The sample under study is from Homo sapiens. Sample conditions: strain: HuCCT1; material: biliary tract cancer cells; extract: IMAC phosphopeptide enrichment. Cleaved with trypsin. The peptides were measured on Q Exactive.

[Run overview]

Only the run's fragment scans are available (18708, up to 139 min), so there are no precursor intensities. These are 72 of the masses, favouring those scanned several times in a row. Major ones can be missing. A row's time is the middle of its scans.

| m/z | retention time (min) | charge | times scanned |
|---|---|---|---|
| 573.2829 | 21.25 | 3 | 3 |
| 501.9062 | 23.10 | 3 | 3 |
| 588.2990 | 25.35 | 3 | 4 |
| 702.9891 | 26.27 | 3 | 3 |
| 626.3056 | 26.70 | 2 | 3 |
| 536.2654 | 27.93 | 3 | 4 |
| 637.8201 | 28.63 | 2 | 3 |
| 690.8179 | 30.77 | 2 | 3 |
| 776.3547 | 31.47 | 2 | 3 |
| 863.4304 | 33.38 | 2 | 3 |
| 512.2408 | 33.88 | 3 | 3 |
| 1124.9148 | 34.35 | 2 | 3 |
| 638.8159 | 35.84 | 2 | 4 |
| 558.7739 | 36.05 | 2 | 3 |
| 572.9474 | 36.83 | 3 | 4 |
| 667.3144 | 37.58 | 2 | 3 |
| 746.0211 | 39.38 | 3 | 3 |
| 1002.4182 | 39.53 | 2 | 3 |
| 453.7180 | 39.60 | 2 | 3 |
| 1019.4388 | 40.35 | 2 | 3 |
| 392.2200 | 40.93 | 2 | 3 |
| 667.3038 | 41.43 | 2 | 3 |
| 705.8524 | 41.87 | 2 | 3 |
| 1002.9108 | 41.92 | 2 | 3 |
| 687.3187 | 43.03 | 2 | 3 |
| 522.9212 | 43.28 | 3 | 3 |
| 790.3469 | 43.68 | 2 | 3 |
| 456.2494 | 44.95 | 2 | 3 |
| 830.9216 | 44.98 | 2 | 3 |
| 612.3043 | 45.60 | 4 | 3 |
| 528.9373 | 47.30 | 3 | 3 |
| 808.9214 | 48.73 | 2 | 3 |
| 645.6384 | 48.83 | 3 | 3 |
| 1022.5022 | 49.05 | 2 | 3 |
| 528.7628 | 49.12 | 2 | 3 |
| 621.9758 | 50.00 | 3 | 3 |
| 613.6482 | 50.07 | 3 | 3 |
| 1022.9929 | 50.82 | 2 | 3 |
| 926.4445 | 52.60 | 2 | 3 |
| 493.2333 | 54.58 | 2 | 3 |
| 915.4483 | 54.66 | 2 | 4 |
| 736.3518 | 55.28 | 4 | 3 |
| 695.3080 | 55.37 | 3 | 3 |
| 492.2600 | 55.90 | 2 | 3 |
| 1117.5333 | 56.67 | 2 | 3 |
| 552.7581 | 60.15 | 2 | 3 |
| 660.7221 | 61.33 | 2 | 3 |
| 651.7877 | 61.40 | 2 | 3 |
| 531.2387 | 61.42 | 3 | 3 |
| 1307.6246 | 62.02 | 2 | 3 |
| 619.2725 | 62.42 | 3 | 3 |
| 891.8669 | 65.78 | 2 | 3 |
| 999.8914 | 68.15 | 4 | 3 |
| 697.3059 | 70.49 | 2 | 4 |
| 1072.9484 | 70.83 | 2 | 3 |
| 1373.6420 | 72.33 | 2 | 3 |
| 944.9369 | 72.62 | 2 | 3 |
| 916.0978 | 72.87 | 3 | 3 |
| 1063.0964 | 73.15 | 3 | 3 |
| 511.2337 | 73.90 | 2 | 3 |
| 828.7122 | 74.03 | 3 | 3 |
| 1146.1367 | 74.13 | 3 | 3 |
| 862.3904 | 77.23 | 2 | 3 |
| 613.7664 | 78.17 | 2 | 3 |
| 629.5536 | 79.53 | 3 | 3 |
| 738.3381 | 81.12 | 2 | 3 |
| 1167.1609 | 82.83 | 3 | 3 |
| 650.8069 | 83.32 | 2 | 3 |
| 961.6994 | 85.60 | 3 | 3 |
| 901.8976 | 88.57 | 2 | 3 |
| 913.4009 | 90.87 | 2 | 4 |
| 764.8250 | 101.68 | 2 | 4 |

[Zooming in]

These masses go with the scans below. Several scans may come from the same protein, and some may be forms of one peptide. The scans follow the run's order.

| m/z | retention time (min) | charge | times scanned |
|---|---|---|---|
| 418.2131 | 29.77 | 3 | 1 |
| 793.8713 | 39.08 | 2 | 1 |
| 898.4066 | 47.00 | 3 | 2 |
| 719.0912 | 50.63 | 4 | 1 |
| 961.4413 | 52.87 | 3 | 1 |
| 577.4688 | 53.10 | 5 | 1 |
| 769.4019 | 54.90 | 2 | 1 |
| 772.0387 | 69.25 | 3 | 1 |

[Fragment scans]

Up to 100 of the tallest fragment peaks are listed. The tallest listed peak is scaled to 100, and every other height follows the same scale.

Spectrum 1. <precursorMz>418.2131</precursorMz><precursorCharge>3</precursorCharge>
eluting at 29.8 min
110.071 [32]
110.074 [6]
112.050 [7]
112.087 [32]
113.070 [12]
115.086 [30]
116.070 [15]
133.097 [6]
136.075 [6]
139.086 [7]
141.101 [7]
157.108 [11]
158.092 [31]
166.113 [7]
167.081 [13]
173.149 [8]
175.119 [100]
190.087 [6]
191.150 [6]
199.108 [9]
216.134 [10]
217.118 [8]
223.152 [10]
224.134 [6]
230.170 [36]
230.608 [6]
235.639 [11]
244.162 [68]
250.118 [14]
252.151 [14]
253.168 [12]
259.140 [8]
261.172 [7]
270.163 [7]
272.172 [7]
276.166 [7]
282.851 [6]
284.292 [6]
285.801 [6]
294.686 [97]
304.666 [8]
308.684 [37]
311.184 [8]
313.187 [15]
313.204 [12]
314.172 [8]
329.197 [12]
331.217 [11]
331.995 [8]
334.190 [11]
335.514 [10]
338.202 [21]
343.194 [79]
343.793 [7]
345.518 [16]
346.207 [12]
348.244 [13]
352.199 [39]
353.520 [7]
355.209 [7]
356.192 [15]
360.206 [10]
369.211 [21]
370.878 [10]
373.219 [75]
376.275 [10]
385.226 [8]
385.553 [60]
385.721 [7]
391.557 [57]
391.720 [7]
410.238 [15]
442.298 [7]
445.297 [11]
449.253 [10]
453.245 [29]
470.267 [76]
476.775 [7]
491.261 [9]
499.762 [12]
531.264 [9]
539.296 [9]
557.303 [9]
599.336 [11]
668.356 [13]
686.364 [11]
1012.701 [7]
Peptide matches:
#1 [+229.1629]-TRES[+79.9663]PPTR (0.99)
Protein: Pericentrin (PCNT, O95613)
Labelled peaks:
* 112.087 = immonium R-NH3
* 157.108 = y1-H2O+
* 158.092 = y1-NH3+
* 175.119 = y1+
* 199.108 = int PT
* 230.170 = cleaved tag
* 235.639 = y4++
* 244.162 = b2++
* 259.140 = y2-NH3+
* 276.166 = y2+
* 308.684 = b3++
* 331.217 = b1+
* 343.194 = b4-H3PO4++
* 355.209 = y3-H2O+
* 356.192 = y3-NH3+
* 373.219 = y3+
* 385.553 = parent-H3PO4+++
* 391.720 = b5-H3PO4++
* 453.245 = y4-NH3+
* 470.267 = y4+
* 539.296 = y5-H3PO4+
* 599.336 = b3-NH3+

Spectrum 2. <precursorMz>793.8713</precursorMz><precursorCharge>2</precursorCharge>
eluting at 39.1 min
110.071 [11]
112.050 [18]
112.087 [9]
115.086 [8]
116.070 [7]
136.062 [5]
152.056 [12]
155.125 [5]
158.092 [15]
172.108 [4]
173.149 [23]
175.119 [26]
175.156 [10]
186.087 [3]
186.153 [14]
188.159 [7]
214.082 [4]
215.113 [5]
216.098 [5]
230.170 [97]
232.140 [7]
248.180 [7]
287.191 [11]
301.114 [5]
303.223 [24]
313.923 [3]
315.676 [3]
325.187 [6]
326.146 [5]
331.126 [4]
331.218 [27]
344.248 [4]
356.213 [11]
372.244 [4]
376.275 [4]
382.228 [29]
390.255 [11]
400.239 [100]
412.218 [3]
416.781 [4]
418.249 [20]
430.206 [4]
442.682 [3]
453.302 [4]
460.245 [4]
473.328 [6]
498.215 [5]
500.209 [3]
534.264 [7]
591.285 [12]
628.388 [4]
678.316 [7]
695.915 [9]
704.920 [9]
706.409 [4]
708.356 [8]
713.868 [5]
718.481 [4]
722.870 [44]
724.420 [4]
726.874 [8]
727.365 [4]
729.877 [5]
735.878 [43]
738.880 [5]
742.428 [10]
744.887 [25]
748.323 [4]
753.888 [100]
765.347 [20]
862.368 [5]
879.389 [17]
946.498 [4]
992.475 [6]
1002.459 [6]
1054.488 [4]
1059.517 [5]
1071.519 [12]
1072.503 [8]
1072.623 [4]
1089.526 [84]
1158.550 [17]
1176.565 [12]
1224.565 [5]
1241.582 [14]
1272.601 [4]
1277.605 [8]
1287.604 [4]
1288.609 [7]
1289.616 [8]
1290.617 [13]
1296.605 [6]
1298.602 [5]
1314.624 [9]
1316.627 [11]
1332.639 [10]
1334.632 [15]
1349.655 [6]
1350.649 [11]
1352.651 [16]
Peptide matches:
#1 [+229.1629]-TS[+79.9663]PLNSSGSSQGR (0.99)
Protein: Poly(A) polymerase alpha (PAPOLA, P51003)
Labelled peaks:
* 112.087 = immonium R-NH3
* 158.092 = y1-NH3+
* 175.119 = y1+
* 215.113 = y2-NH3+
* 230.170 = cleaved tag
* 232.140 = y2+
* 303.223 = a1+
* 325.187 = int PLN
* 331.218 = b1+
* 400.239 = b2-H3PO4+
* 412.218 = int PLNS
* 430.206 = y4-NH3+
* 498.215 = b2+
* 534.264 = y5+
* 591.285 = y6+
* 678.316 = y7+
* 708.356 = b4+
* 724.420 = b5-H3PO4+
* 744.887 = parent-H3PO4++
* 748.323 = y8-NH3+
* 765.347 = y8+
* 862.368 = y9-NH3+
* 879.389 = y9+
* 992.475 = y10+
* 1071.519 = y11-H2O+
* 1072.503 = y11-NH3+
* 1089.526 = y11+
* 1158.550 = y12-H3PO4+

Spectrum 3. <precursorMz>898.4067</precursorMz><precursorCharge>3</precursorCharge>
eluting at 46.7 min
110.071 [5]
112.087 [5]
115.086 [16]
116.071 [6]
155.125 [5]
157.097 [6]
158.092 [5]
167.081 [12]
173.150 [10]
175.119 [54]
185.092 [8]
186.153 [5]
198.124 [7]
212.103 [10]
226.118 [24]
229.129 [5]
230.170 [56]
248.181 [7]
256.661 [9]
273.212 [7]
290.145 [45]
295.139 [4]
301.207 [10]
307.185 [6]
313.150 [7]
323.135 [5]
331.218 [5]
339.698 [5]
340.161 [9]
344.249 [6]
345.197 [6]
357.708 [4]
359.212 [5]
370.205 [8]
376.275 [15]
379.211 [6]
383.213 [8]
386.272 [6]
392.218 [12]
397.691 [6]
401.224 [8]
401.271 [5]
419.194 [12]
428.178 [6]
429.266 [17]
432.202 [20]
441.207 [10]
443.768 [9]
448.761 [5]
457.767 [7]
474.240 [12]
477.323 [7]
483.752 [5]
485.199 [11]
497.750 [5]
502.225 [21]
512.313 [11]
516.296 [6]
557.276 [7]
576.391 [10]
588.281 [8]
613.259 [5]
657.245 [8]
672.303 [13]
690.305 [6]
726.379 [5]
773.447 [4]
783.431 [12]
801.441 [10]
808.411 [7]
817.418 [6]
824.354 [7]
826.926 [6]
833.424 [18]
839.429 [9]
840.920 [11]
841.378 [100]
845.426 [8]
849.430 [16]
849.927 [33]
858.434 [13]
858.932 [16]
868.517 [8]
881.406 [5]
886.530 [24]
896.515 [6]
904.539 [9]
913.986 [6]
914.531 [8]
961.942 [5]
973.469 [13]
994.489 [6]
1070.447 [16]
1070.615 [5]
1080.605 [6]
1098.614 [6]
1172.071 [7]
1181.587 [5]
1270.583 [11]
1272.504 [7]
Peptide matches:
#1 [+229.1629]-RGS[+79.9663]TTSIPSPQSDGGDPNQPDDR (0.90)
#2 [+229.1629]-RGST[+79.9663]TSIPSPQSDGGDPNQPDDR (0.05)
The site of the modification is ambiguous.
Protein: Nucleotidyltransferase MB21D2 (MB21D2, Q8IYB1)
Labelled peaks under the best match:
* 112.087 = immonium R-NH3
* 158.092 = y1-NH3+
* 175.119 = y1+
* 230.170 = cleaved tag
* 256.661 = b3-H3PO4++
* 290.145 = y2+
* 295.139 = int SPQ-H2O
* 307.185 = b4-H3PO4++
* 313.150 = int SPQ
* 340.161 = int PNQ
* 357.708 = b5-H3PO4++
* 386.272 = b1+
* 397.691 = b5-H2O++
* 401.224 = b6-H3PO4++
* 428.178 = int PQSD
* 441.207 = b6-H2O++
* 457.767 = b7-H3PO4++
* 485.199 = y4-NH3+
* 497.750 = b7-H2O++
* 502.225 = y4+
* 512.313 = b3-H3PO4+
* 613.259 = y5-NH3+
* 801.441 = b6-H3PO4+
* 824.354 = y7-NH3+
* 841.378 = y7+
* 881.406 = b6-H2O+
* 914.531 = b7-H3PO4+
* 994.489 = b7-H2O+
* 1070.447 = y10+
* 1098.614 = b9-H3PO4+
* 1272.504 = y12+

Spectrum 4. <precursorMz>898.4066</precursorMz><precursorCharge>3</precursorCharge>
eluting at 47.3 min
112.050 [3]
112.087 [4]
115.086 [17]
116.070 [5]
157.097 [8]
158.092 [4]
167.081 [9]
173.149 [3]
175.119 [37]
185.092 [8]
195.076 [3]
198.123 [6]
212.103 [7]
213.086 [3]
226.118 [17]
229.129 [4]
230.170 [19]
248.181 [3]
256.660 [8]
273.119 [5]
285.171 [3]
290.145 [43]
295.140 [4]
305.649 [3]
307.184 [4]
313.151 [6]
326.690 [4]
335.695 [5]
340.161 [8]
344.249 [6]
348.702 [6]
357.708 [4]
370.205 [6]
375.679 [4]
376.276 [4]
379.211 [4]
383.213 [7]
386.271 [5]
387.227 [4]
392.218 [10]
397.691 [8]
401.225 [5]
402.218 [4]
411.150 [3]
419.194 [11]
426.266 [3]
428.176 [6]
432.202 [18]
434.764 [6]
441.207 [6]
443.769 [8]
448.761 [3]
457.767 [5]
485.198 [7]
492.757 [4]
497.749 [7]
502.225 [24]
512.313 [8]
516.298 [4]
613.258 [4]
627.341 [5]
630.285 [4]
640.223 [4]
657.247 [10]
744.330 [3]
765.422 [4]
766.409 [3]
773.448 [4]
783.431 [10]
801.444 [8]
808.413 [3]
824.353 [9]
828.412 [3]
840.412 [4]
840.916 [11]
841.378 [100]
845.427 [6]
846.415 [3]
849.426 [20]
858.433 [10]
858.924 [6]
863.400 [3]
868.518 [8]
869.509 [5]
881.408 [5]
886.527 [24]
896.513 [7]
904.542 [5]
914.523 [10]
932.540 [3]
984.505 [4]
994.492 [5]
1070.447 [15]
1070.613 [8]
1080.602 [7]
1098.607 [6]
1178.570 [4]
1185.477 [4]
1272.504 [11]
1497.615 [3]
The same precursor as scan 3. Shared peaks include that scan's b1+, y1+, y2+, y4+, y7+, y10+ and y12+.
Peptide matches:
#1 [+229.1629]-RGS[+79.9663]TTSIPSPQSDGGDPNQPDDR (0.95)
Protein: Nucleotidyltransferase MB21D2 (MB21D2, Q8IYB1)
Labelled peaks:
* 112.087 = immonium R-NH3
* 157.097 = int PS-CO
* 158.092 = y1-NH3+
* 167.081 = int PS-H2O
* 175.119 = y1+
* 185.092 = int PS
* 198.123 = int PQ-CO
* 212.103 = int PN
* 213.086 = int DP
* 226.118 = int PQ
* 230.170 = cleaved tag
* 256.660 = b3-H3PO4++
* 273.119 = y2-NH3+
* 290.145 = y2+
* 295.140 = int SPQ-H2O
* 305.649 = b3++
* 307.184 = b4-H3PO4++
* 313.151 = int SPQ
* 340.161 = int PNQ
* 357.708 = b5-H3PO4++
* 386.271 = b1+
* 397.691 = b5-H2O++
* 401.225 = b6-H3PO4++
* 426.266 = b2-NH3+
* 428.176 = int PQSD
* 441.207 = b6-H2O++
* 457.767 = b7-H3PO4++
* 485.198 = y4-NH3+
* 497.749 = b7-H2O++
* 502.225 = y4+
* 512.313 = b3-H3PO4+
* 613.258 = y5-NH3+
* 630.285 = y5+
* 744.330 = y6+
* 801.444 = b6-H3PO4+
* 824.353 = y7-NH3+
* 841.378 = y7+
* 881.408 = b6-H2O+
* 914.523 = b7-H3PO4+
* 994.492 = b7-H2O+
* 1070.447 = y10+
* 1098.607 = b9-H3PO4+
* 1178.570 = b9-H2O+
* 1185.477 = y11+
* 1272.504 = y12+
* 1497.615 = y14+

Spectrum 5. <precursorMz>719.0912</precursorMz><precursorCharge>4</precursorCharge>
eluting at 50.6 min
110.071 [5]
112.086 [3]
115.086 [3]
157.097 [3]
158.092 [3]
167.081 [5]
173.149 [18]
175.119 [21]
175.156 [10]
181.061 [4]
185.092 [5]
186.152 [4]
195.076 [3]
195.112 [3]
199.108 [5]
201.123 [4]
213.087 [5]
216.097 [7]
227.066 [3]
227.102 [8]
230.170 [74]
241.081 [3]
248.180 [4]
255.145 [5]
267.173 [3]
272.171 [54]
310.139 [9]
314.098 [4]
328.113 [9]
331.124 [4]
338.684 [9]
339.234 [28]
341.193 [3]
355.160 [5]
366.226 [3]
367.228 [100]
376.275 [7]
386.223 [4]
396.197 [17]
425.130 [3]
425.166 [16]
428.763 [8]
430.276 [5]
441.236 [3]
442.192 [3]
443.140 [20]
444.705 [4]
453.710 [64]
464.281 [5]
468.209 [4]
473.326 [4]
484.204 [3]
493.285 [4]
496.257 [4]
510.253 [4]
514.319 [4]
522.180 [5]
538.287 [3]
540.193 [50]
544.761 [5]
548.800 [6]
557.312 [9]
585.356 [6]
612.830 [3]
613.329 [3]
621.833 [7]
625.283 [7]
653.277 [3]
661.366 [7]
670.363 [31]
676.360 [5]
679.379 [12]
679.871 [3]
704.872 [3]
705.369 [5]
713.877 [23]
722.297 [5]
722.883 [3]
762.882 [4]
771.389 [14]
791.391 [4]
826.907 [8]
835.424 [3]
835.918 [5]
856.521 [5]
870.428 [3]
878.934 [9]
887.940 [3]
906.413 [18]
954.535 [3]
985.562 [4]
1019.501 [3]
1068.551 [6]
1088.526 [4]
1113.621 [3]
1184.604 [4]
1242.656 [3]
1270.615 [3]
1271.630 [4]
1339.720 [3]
Peptide matches:
#1 [+229.1629]-HPPDDDLSQDSPEQEASK[+229.1629]S[+79.9663]PR (0.95)
Protein: Forkhead box protein J2 (FOXJ2, Q9P0K8)
Labelled peaks:
* 110.071 = immonium H
* 112.086 = immonium R-NH3
* 157.097 = int SP-CO
* 158.092 = y1-NH3+
* 167.081 = int SP-H2O
* 175.119 = y1+
* 185.092 = int SP
* 195.112 = int PP
* 199.108 = int PE-CO
* 201.123 = int LS
* 213.087 = int PD
* 216.097 = int SQ
* 227.102 = int PE
* 230.170 = cleaved tag
* 255.145 = y2-NH3+
* 272.171 = y2+
* 310.139 = int PPD
* 328.113 = int PDD
* 331.124 = int SQD
* 338.684 = b4++
* 339.234 = a1+
* 341.193 = y3-H3PO4+
* 355.160 = int PEQ
* 367.228 = b1+
* 396.197 = b5++
* 425.166 = int PPDD
* 428.763 = y6-H3PO4++
* 442.192 = int SPEQ
* 443.140 = int PDDD
* 444.705 = b6-H2O++
* 453.710 = b6++
* 464.281 = b2+
* 484.204 = int PEQE
* 493.285 = y7-H3PO4++
* 510.253 = b7++
* 540.193 = int PPDDD
* 544.761 = b8-H2O++
* 557.312 = y8-H3PO4++
* 621.833 = y9-H3PO4++
* 653.277 = int PPDDDL
* 670.363 = y10-H3PO4++
* 676.360 = b4+
* 713.877 = y11-H3PO4++
* 771.389 = y12-H3PO4++
* 791.391 = b5+
* 835.424 = y13-H3PO4++
* 835.918 = y13-H3PO4++ isotope
* 856.521 = y6-H3PO4+
* 878.934 = y14-H3PO4++
* 906.413 = b6+
* 985.562 = y7-H3PO4+
* 1019.501 = b7+
* 1088.526 = b8-H2O+
* 1113.621 = y8-H3PO4+
* 1242.656 = y9-H3PO4+
* 1339.720 = y10-H3PO4+

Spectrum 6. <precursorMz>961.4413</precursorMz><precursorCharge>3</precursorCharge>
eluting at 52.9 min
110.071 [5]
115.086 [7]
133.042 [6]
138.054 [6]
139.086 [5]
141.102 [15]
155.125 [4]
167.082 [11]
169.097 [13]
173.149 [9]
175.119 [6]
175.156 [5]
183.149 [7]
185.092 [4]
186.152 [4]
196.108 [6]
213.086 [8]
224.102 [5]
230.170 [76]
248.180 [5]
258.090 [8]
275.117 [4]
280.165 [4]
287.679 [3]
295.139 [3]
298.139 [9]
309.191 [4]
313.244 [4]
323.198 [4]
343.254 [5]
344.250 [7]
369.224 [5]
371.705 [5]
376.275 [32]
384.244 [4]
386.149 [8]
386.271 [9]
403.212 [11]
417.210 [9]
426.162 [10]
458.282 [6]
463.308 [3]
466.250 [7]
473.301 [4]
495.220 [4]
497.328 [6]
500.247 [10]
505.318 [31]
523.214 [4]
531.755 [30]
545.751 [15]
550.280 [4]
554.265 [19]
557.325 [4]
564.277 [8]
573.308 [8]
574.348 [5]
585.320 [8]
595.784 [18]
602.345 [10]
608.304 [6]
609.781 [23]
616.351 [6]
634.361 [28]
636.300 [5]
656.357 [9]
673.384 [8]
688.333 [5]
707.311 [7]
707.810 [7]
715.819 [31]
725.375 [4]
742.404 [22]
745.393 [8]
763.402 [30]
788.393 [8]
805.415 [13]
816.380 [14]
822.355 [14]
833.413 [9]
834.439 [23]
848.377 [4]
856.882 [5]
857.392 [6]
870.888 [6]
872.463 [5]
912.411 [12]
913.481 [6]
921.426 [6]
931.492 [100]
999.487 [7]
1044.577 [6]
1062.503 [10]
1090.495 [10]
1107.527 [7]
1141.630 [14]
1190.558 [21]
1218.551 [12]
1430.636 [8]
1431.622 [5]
Peptide matches:
#1 [+229.1629]-RSEAC[+57.0215]PC[+57.0215]QPDSGS[+79.9663]PLPAEEEK[+229.1629] (0.90)
#2 [+229.1629]-RSEAC[+57.0215]PC[+57.0215]QPDS[+79.9663]GSPLPAEEEK[+229.1629] (0.10)
The site of the modification is ambiguous.
Protein: Protein scribble homolog (SCRIB, Q14160)
Labelled peaks under the best match:
* 133.042 = immonium C(cam)
* 141.102 = int PA-CO
* 169.097 = int PA
* 185.092 = int PD-CO
* 213.086 = int PD
* 230.170 = cleaved tag
* 258.090 = int C[+57.0215]P
* 298.139 = int PAE
* 376.275 = y1+
* 386.149 = int PC[+57.0215]Q
* 386.271 = b1+
* 417.210 = b5++
* 466.250 = y6++
* 473.301 = b2+
* 505.318 = y2+
* 545.751 = b7++
* 574.348 = a3+
* 585.320 = b3-NH3+
* 602.345 = b3+
* 609.781 = b8++
* 616.351 = y3-H2O+
* 634.361 = y3+
* 656.357 = b4-NH3+
* 673.384 = b4+
* 707.311 = b10-NH3++
* 707.810 = b10-NH3++ isotope
* 715.819 = b10++
* 745.393 = y4-H2O+
* 763.402 = y4+
* 805.415 = a5+
* 816.380 = b5-NH3+
* 822.355 = b13-H3PO4++
* 833.413 = b5+
* 834.439 = y5+
* 870.888 = b14-H3PO4++
* 913.481 = y6-H2O+
* 931.492 = y6+
* 1044.577 = y7+
* 1062.503 = a7+
* 1090.495 = b7+
* 1141.630 = y8+
* 1190.558 = a8+
* 1218.551 = b8+
* 1430.636 = b10+

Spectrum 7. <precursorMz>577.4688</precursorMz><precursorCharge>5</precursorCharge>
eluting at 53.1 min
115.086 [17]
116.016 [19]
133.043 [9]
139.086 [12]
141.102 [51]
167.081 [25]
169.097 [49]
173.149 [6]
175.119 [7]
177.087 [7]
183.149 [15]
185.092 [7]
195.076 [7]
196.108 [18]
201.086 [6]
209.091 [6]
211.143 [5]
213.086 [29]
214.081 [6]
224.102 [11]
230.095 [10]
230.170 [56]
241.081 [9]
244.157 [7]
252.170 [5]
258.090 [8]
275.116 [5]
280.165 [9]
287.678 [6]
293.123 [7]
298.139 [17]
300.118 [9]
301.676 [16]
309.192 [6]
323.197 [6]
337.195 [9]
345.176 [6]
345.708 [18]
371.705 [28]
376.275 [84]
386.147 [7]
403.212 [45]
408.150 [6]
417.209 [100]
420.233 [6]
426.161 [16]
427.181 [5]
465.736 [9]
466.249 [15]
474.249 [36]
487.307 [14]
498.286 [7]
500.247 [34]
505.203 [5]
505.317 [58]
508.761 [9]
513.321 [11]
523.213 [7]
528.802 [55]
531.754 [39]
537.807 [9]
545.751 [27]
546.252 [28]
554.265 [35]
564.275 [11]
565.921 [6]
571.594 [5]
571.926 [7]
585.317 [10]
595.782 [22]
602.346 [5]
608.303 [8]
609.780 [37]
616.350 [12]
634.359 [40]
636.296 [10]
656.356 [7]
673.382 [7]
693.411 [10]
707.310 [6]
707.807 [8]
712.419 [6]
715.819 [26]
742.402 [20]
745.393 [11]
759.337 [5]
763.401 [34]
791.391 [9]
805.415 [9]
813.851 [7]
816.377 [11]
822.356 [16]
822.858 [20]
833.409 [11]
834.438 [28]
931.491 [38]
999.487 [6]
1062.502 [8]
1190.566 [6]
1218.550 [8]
Peptide matches:
#1 [+229.1629]-RSEAC[+57.0215]PC[+57.0215]QPDSGS[+79.9663]PLPAEEEK[+229.1629] at M+1 (0.95)
Protein: Protein scribble homolog (SCRIB, Q14160)
Labelled peaks:
* 133.043 = immonium C(cam)
* 230.170 = cleaved tag
* 244.157 = y2-H2O++
* 298.139 = int PAE
* 300.118 = int PDS
* 301.676 = b3++
* 337.195 = b4++
* 376.275 = y1+
* 386.147 = int PC[+57.0215]Q
* 417.209 = b5++
* 427.181 = int PAEE
* 465.736 = b6++
* 466.249 = y6++
* 487.307 = y2-H2O+
* 505.317 = y2+
* 545.751 = b7++
* 546.252 = b7++ isotope
* 585.317 = b3-NH3+
* 602.346 = b3+
* 609.780 = b8++
* 616.350 = y3-H2O+
* 634.359 = y3+
* 656.356 = b4-NH3+
* 673.382 = b4+
* 707.310 = b10-NH3++
* 707.807 = b10-NH3++ isotope
* 715.819 = b10++
* 745.393 = y4-H2O+
* 759.337 = b11++
* 763.401 = y4+
* 805.415 = a5+
* 816.377 = b5-NH3+
* 822.356 = b13-H3PO4++
* 822.858 = b13-H3PO4++ isotope
* 833.409 = b5+
* 834.438 = y5+
* 931.491 = y6+
* 1218.550 = b8+

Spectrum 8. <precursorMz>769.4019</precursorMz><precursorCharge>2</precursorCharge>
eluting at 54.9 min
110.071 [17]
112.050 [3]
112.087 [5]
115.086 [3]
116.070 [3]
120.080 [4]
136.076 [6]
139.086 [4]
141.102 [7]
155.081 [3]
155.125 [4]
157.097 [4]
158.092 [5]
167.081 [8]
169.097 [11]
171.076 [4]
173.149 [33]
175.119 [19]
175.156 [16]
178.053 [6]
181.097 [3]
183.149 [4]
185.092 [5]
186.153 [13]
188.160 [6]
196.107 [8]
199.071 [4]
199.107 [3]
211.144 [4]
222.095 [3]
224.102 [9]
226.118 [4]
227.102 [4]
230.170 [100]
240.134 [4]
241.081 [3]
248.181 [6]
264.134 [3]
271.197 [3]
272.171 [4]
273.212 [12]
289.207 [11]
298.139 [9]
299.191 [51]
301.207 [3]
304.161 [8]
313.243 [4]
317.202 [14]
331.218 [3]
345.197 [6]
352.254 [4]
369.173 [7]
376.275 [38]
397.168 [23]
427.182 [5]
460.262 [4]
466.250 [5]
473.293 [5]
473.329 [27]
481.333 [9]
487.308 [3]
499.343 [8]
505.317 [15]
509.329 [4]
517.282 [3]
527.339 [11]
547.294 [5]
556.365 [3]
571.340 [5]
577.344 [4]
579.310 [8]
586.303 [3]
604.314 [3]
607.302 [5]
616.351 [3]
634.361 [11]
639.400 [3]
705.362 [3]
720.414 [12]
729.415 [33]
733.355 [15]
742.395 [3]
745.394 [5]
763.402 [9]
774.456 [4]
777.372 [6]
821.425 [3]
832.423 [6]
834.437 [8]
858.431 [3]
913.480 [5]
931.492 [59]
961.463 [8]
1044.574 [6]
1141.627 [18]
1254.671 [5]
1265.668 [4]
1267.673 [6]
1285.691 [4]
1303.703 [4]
Relative to scan 6, this peptide measures about 1344.51 Da lighter. Shared peaks include scan 6's y2+, y3+, y4+, y5+, y6+, y6++, y7+ and y8+.
Peptide matches:
#1 [+229.1629]-S[+79.9663]PLPAEEEK[+229.1629] (0.99)
Protein: Protein scribble homolog (SCRIB, Q14160)
Labelled peaks:
* 230.170 = cleaved tag
* 298.139 = int PAE
* 369.173 = a1+
* 376.275 = y1+
* 397.168 = b1+
* 427.182 = int PAEE
* 466.250 = y6++
* 487.308 = y2-H2O+
* 505.317 = y2+
* 509.329 = b3-H3PO4+
* 579.310 = a3+
* 607.302 = b3+
* 616.351 = y3-H2O+
* 634.361 = y3+
* 720.414 = parent-H3PO4++
* 745.394 = y4-H2O+
* 763.402 = y4+
* 834.437 = y5+
* 913.480 = y6-H2O+
* 931.492 = y6+
* 1044.574 = y7+
* 1141.627 = y8+

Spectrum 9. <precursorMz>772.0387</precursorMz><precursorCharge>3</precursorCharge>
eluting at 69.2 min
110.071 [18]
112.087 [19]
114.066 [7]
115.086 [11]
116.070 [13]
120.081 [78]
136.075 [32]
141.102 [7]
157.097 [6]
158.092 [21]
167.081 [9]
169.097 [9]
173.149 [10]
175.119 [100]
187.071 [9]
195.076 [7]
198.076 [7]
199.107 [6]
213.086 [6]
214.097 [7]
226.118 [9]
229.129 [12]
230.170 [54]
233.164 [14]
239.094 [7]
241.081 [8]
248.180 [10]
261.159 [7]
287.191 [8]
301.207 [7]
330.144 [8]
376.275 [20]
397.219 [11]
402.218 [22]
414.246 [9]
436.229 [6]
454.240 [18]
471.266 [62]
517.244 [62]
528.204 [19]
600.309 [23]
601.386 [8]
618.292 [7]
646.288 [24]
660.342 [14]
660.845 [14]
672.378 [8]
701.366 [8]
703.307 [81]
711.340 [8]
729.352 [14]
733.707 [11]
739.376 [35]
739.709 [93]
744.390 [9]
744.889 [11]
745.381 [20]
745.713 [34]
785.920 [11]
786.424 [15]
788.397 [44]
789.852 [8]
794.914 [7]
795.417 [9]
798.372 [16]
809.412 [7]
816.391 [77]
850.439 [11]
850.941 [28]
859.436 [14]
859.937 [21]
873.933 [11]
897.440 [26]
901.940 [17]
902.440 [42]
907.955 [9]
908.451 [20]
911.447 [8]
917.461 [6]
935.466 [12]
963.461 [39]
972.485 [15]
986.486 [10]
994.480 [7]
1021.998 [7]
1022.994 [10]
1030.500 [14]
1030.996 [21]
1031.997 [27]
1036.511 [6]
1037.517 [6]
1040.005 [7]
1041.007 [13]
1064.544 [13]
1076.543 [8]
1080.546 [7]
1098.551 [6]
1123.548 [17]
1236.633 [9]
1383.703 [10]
Peptide matches:
#1 [+229.1629]-GDDEGIFISRVS[+79.9663]EEGPAAR (0.99)
Protein: Protein scribble homolog (SCRIB, Q14160)
Labelled peaks:
* 112.087 = immonium R-NH3
* 120.081 = immonium F
* 141.102 = int PA-CO
* 158.092 = y1-NH3+
* 169.097 = int PA
* 175.119 = y1+
* 187.071 = int EG
* 226.118 = int GPA
* 229.129 = y2-NH3+
* 230.170 = cleaved tag
* 233.164 = int IF-CO
* 261.159 = int IF
* 287.191 = b1+
* 397.219 = y4-NH3+
* 402.218 = b2+
* 414.246 = y4+
* 454.240 = y5-NH3+
* 471.266 = y5+
* 517.244 = b3+
* 600.309 = y6+
* 618.292 = a4+
* 646.288 = b4+
* 660.342 = b10++
* 660.845 = b10++ isotope
* 701.366 = b11-NH3++
* 703.307 = b5+
* 711.340 = y7-H2O+
* 729.352 = y7+
* 739.376 = parent-H3PO4+++
* 744.390 = b12-H3PO4++
* 744.889 = b12-H3PO4++ isotope
* 785.920 = y15-H3PO4++
* 786.424 = y15-H3PO4++ isotope
* 788.397 = a6+
* 816.391 = b6+
* 850.439 = y16-H3PO4++
* 897.440 = y9-H3PO4+
* 901.940 = b15-H3PO4++
* 907.955 = y17-H3PO4++
* 908.451 = y17-H3PO4++ isotope
* 935.466 = a7+
* 963.461 = b7+
* 1076.543 = b8+

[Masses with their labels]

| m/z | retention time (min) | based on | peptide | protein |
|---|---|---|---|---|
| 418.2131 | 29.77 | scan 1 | [+229.1629]-TRES[+79.9663]PPTR | PCNT |
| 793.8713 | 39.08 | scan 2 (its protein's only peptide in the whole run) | [+229.1629]-TS[+79.9663]PLNSSGSSQGR | PAPOLA (rests on one peptide) |
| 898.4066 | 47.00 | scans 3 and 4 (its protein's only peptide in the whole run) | [+229.1629]-RGS[+79.9663]TTSIPSPQSDGGDPNQPDDR | MB21D2 (rests on one peptide) |
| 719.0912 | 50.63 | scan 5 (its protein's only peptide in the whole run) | [+229.1629]-HPPDDDLSQDSPEQEASK[+229.1629]S[+79.9663]PR | FOXJ2 (rests on one peptide) |
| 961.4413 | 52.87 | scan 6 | [+229.1629]-RSEAC[+57.0215]PC[+57.0215]QPDSGS[+79.9663]PLPAEEEK[+229.1629] (site uncertain) | SCRIB |
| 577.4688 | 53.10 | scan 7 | [+229.1629]-RSEAC[+57.0215]PC[+57.0215]QPDSGS[+79.9663]PLPAEEEK[+229.1629] at M+1 | SCRIB |
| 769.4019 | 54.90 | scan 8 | [+229.1629]-S[+79.9663]PLPAEEEK[+229.1629] | SCRIB |
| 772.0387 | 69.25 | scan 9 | [+229.1629]-GDDEGIFISRVS[+79.9663]EEGPAAR | SCRIB |

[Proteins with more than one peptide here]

- Scans 6, 7, 8 and 9: 3 peptides of Protein scribble homolog (SCRIB, Q14160). These scans cover residues 492-512 and 753-771 of its 1655 residues.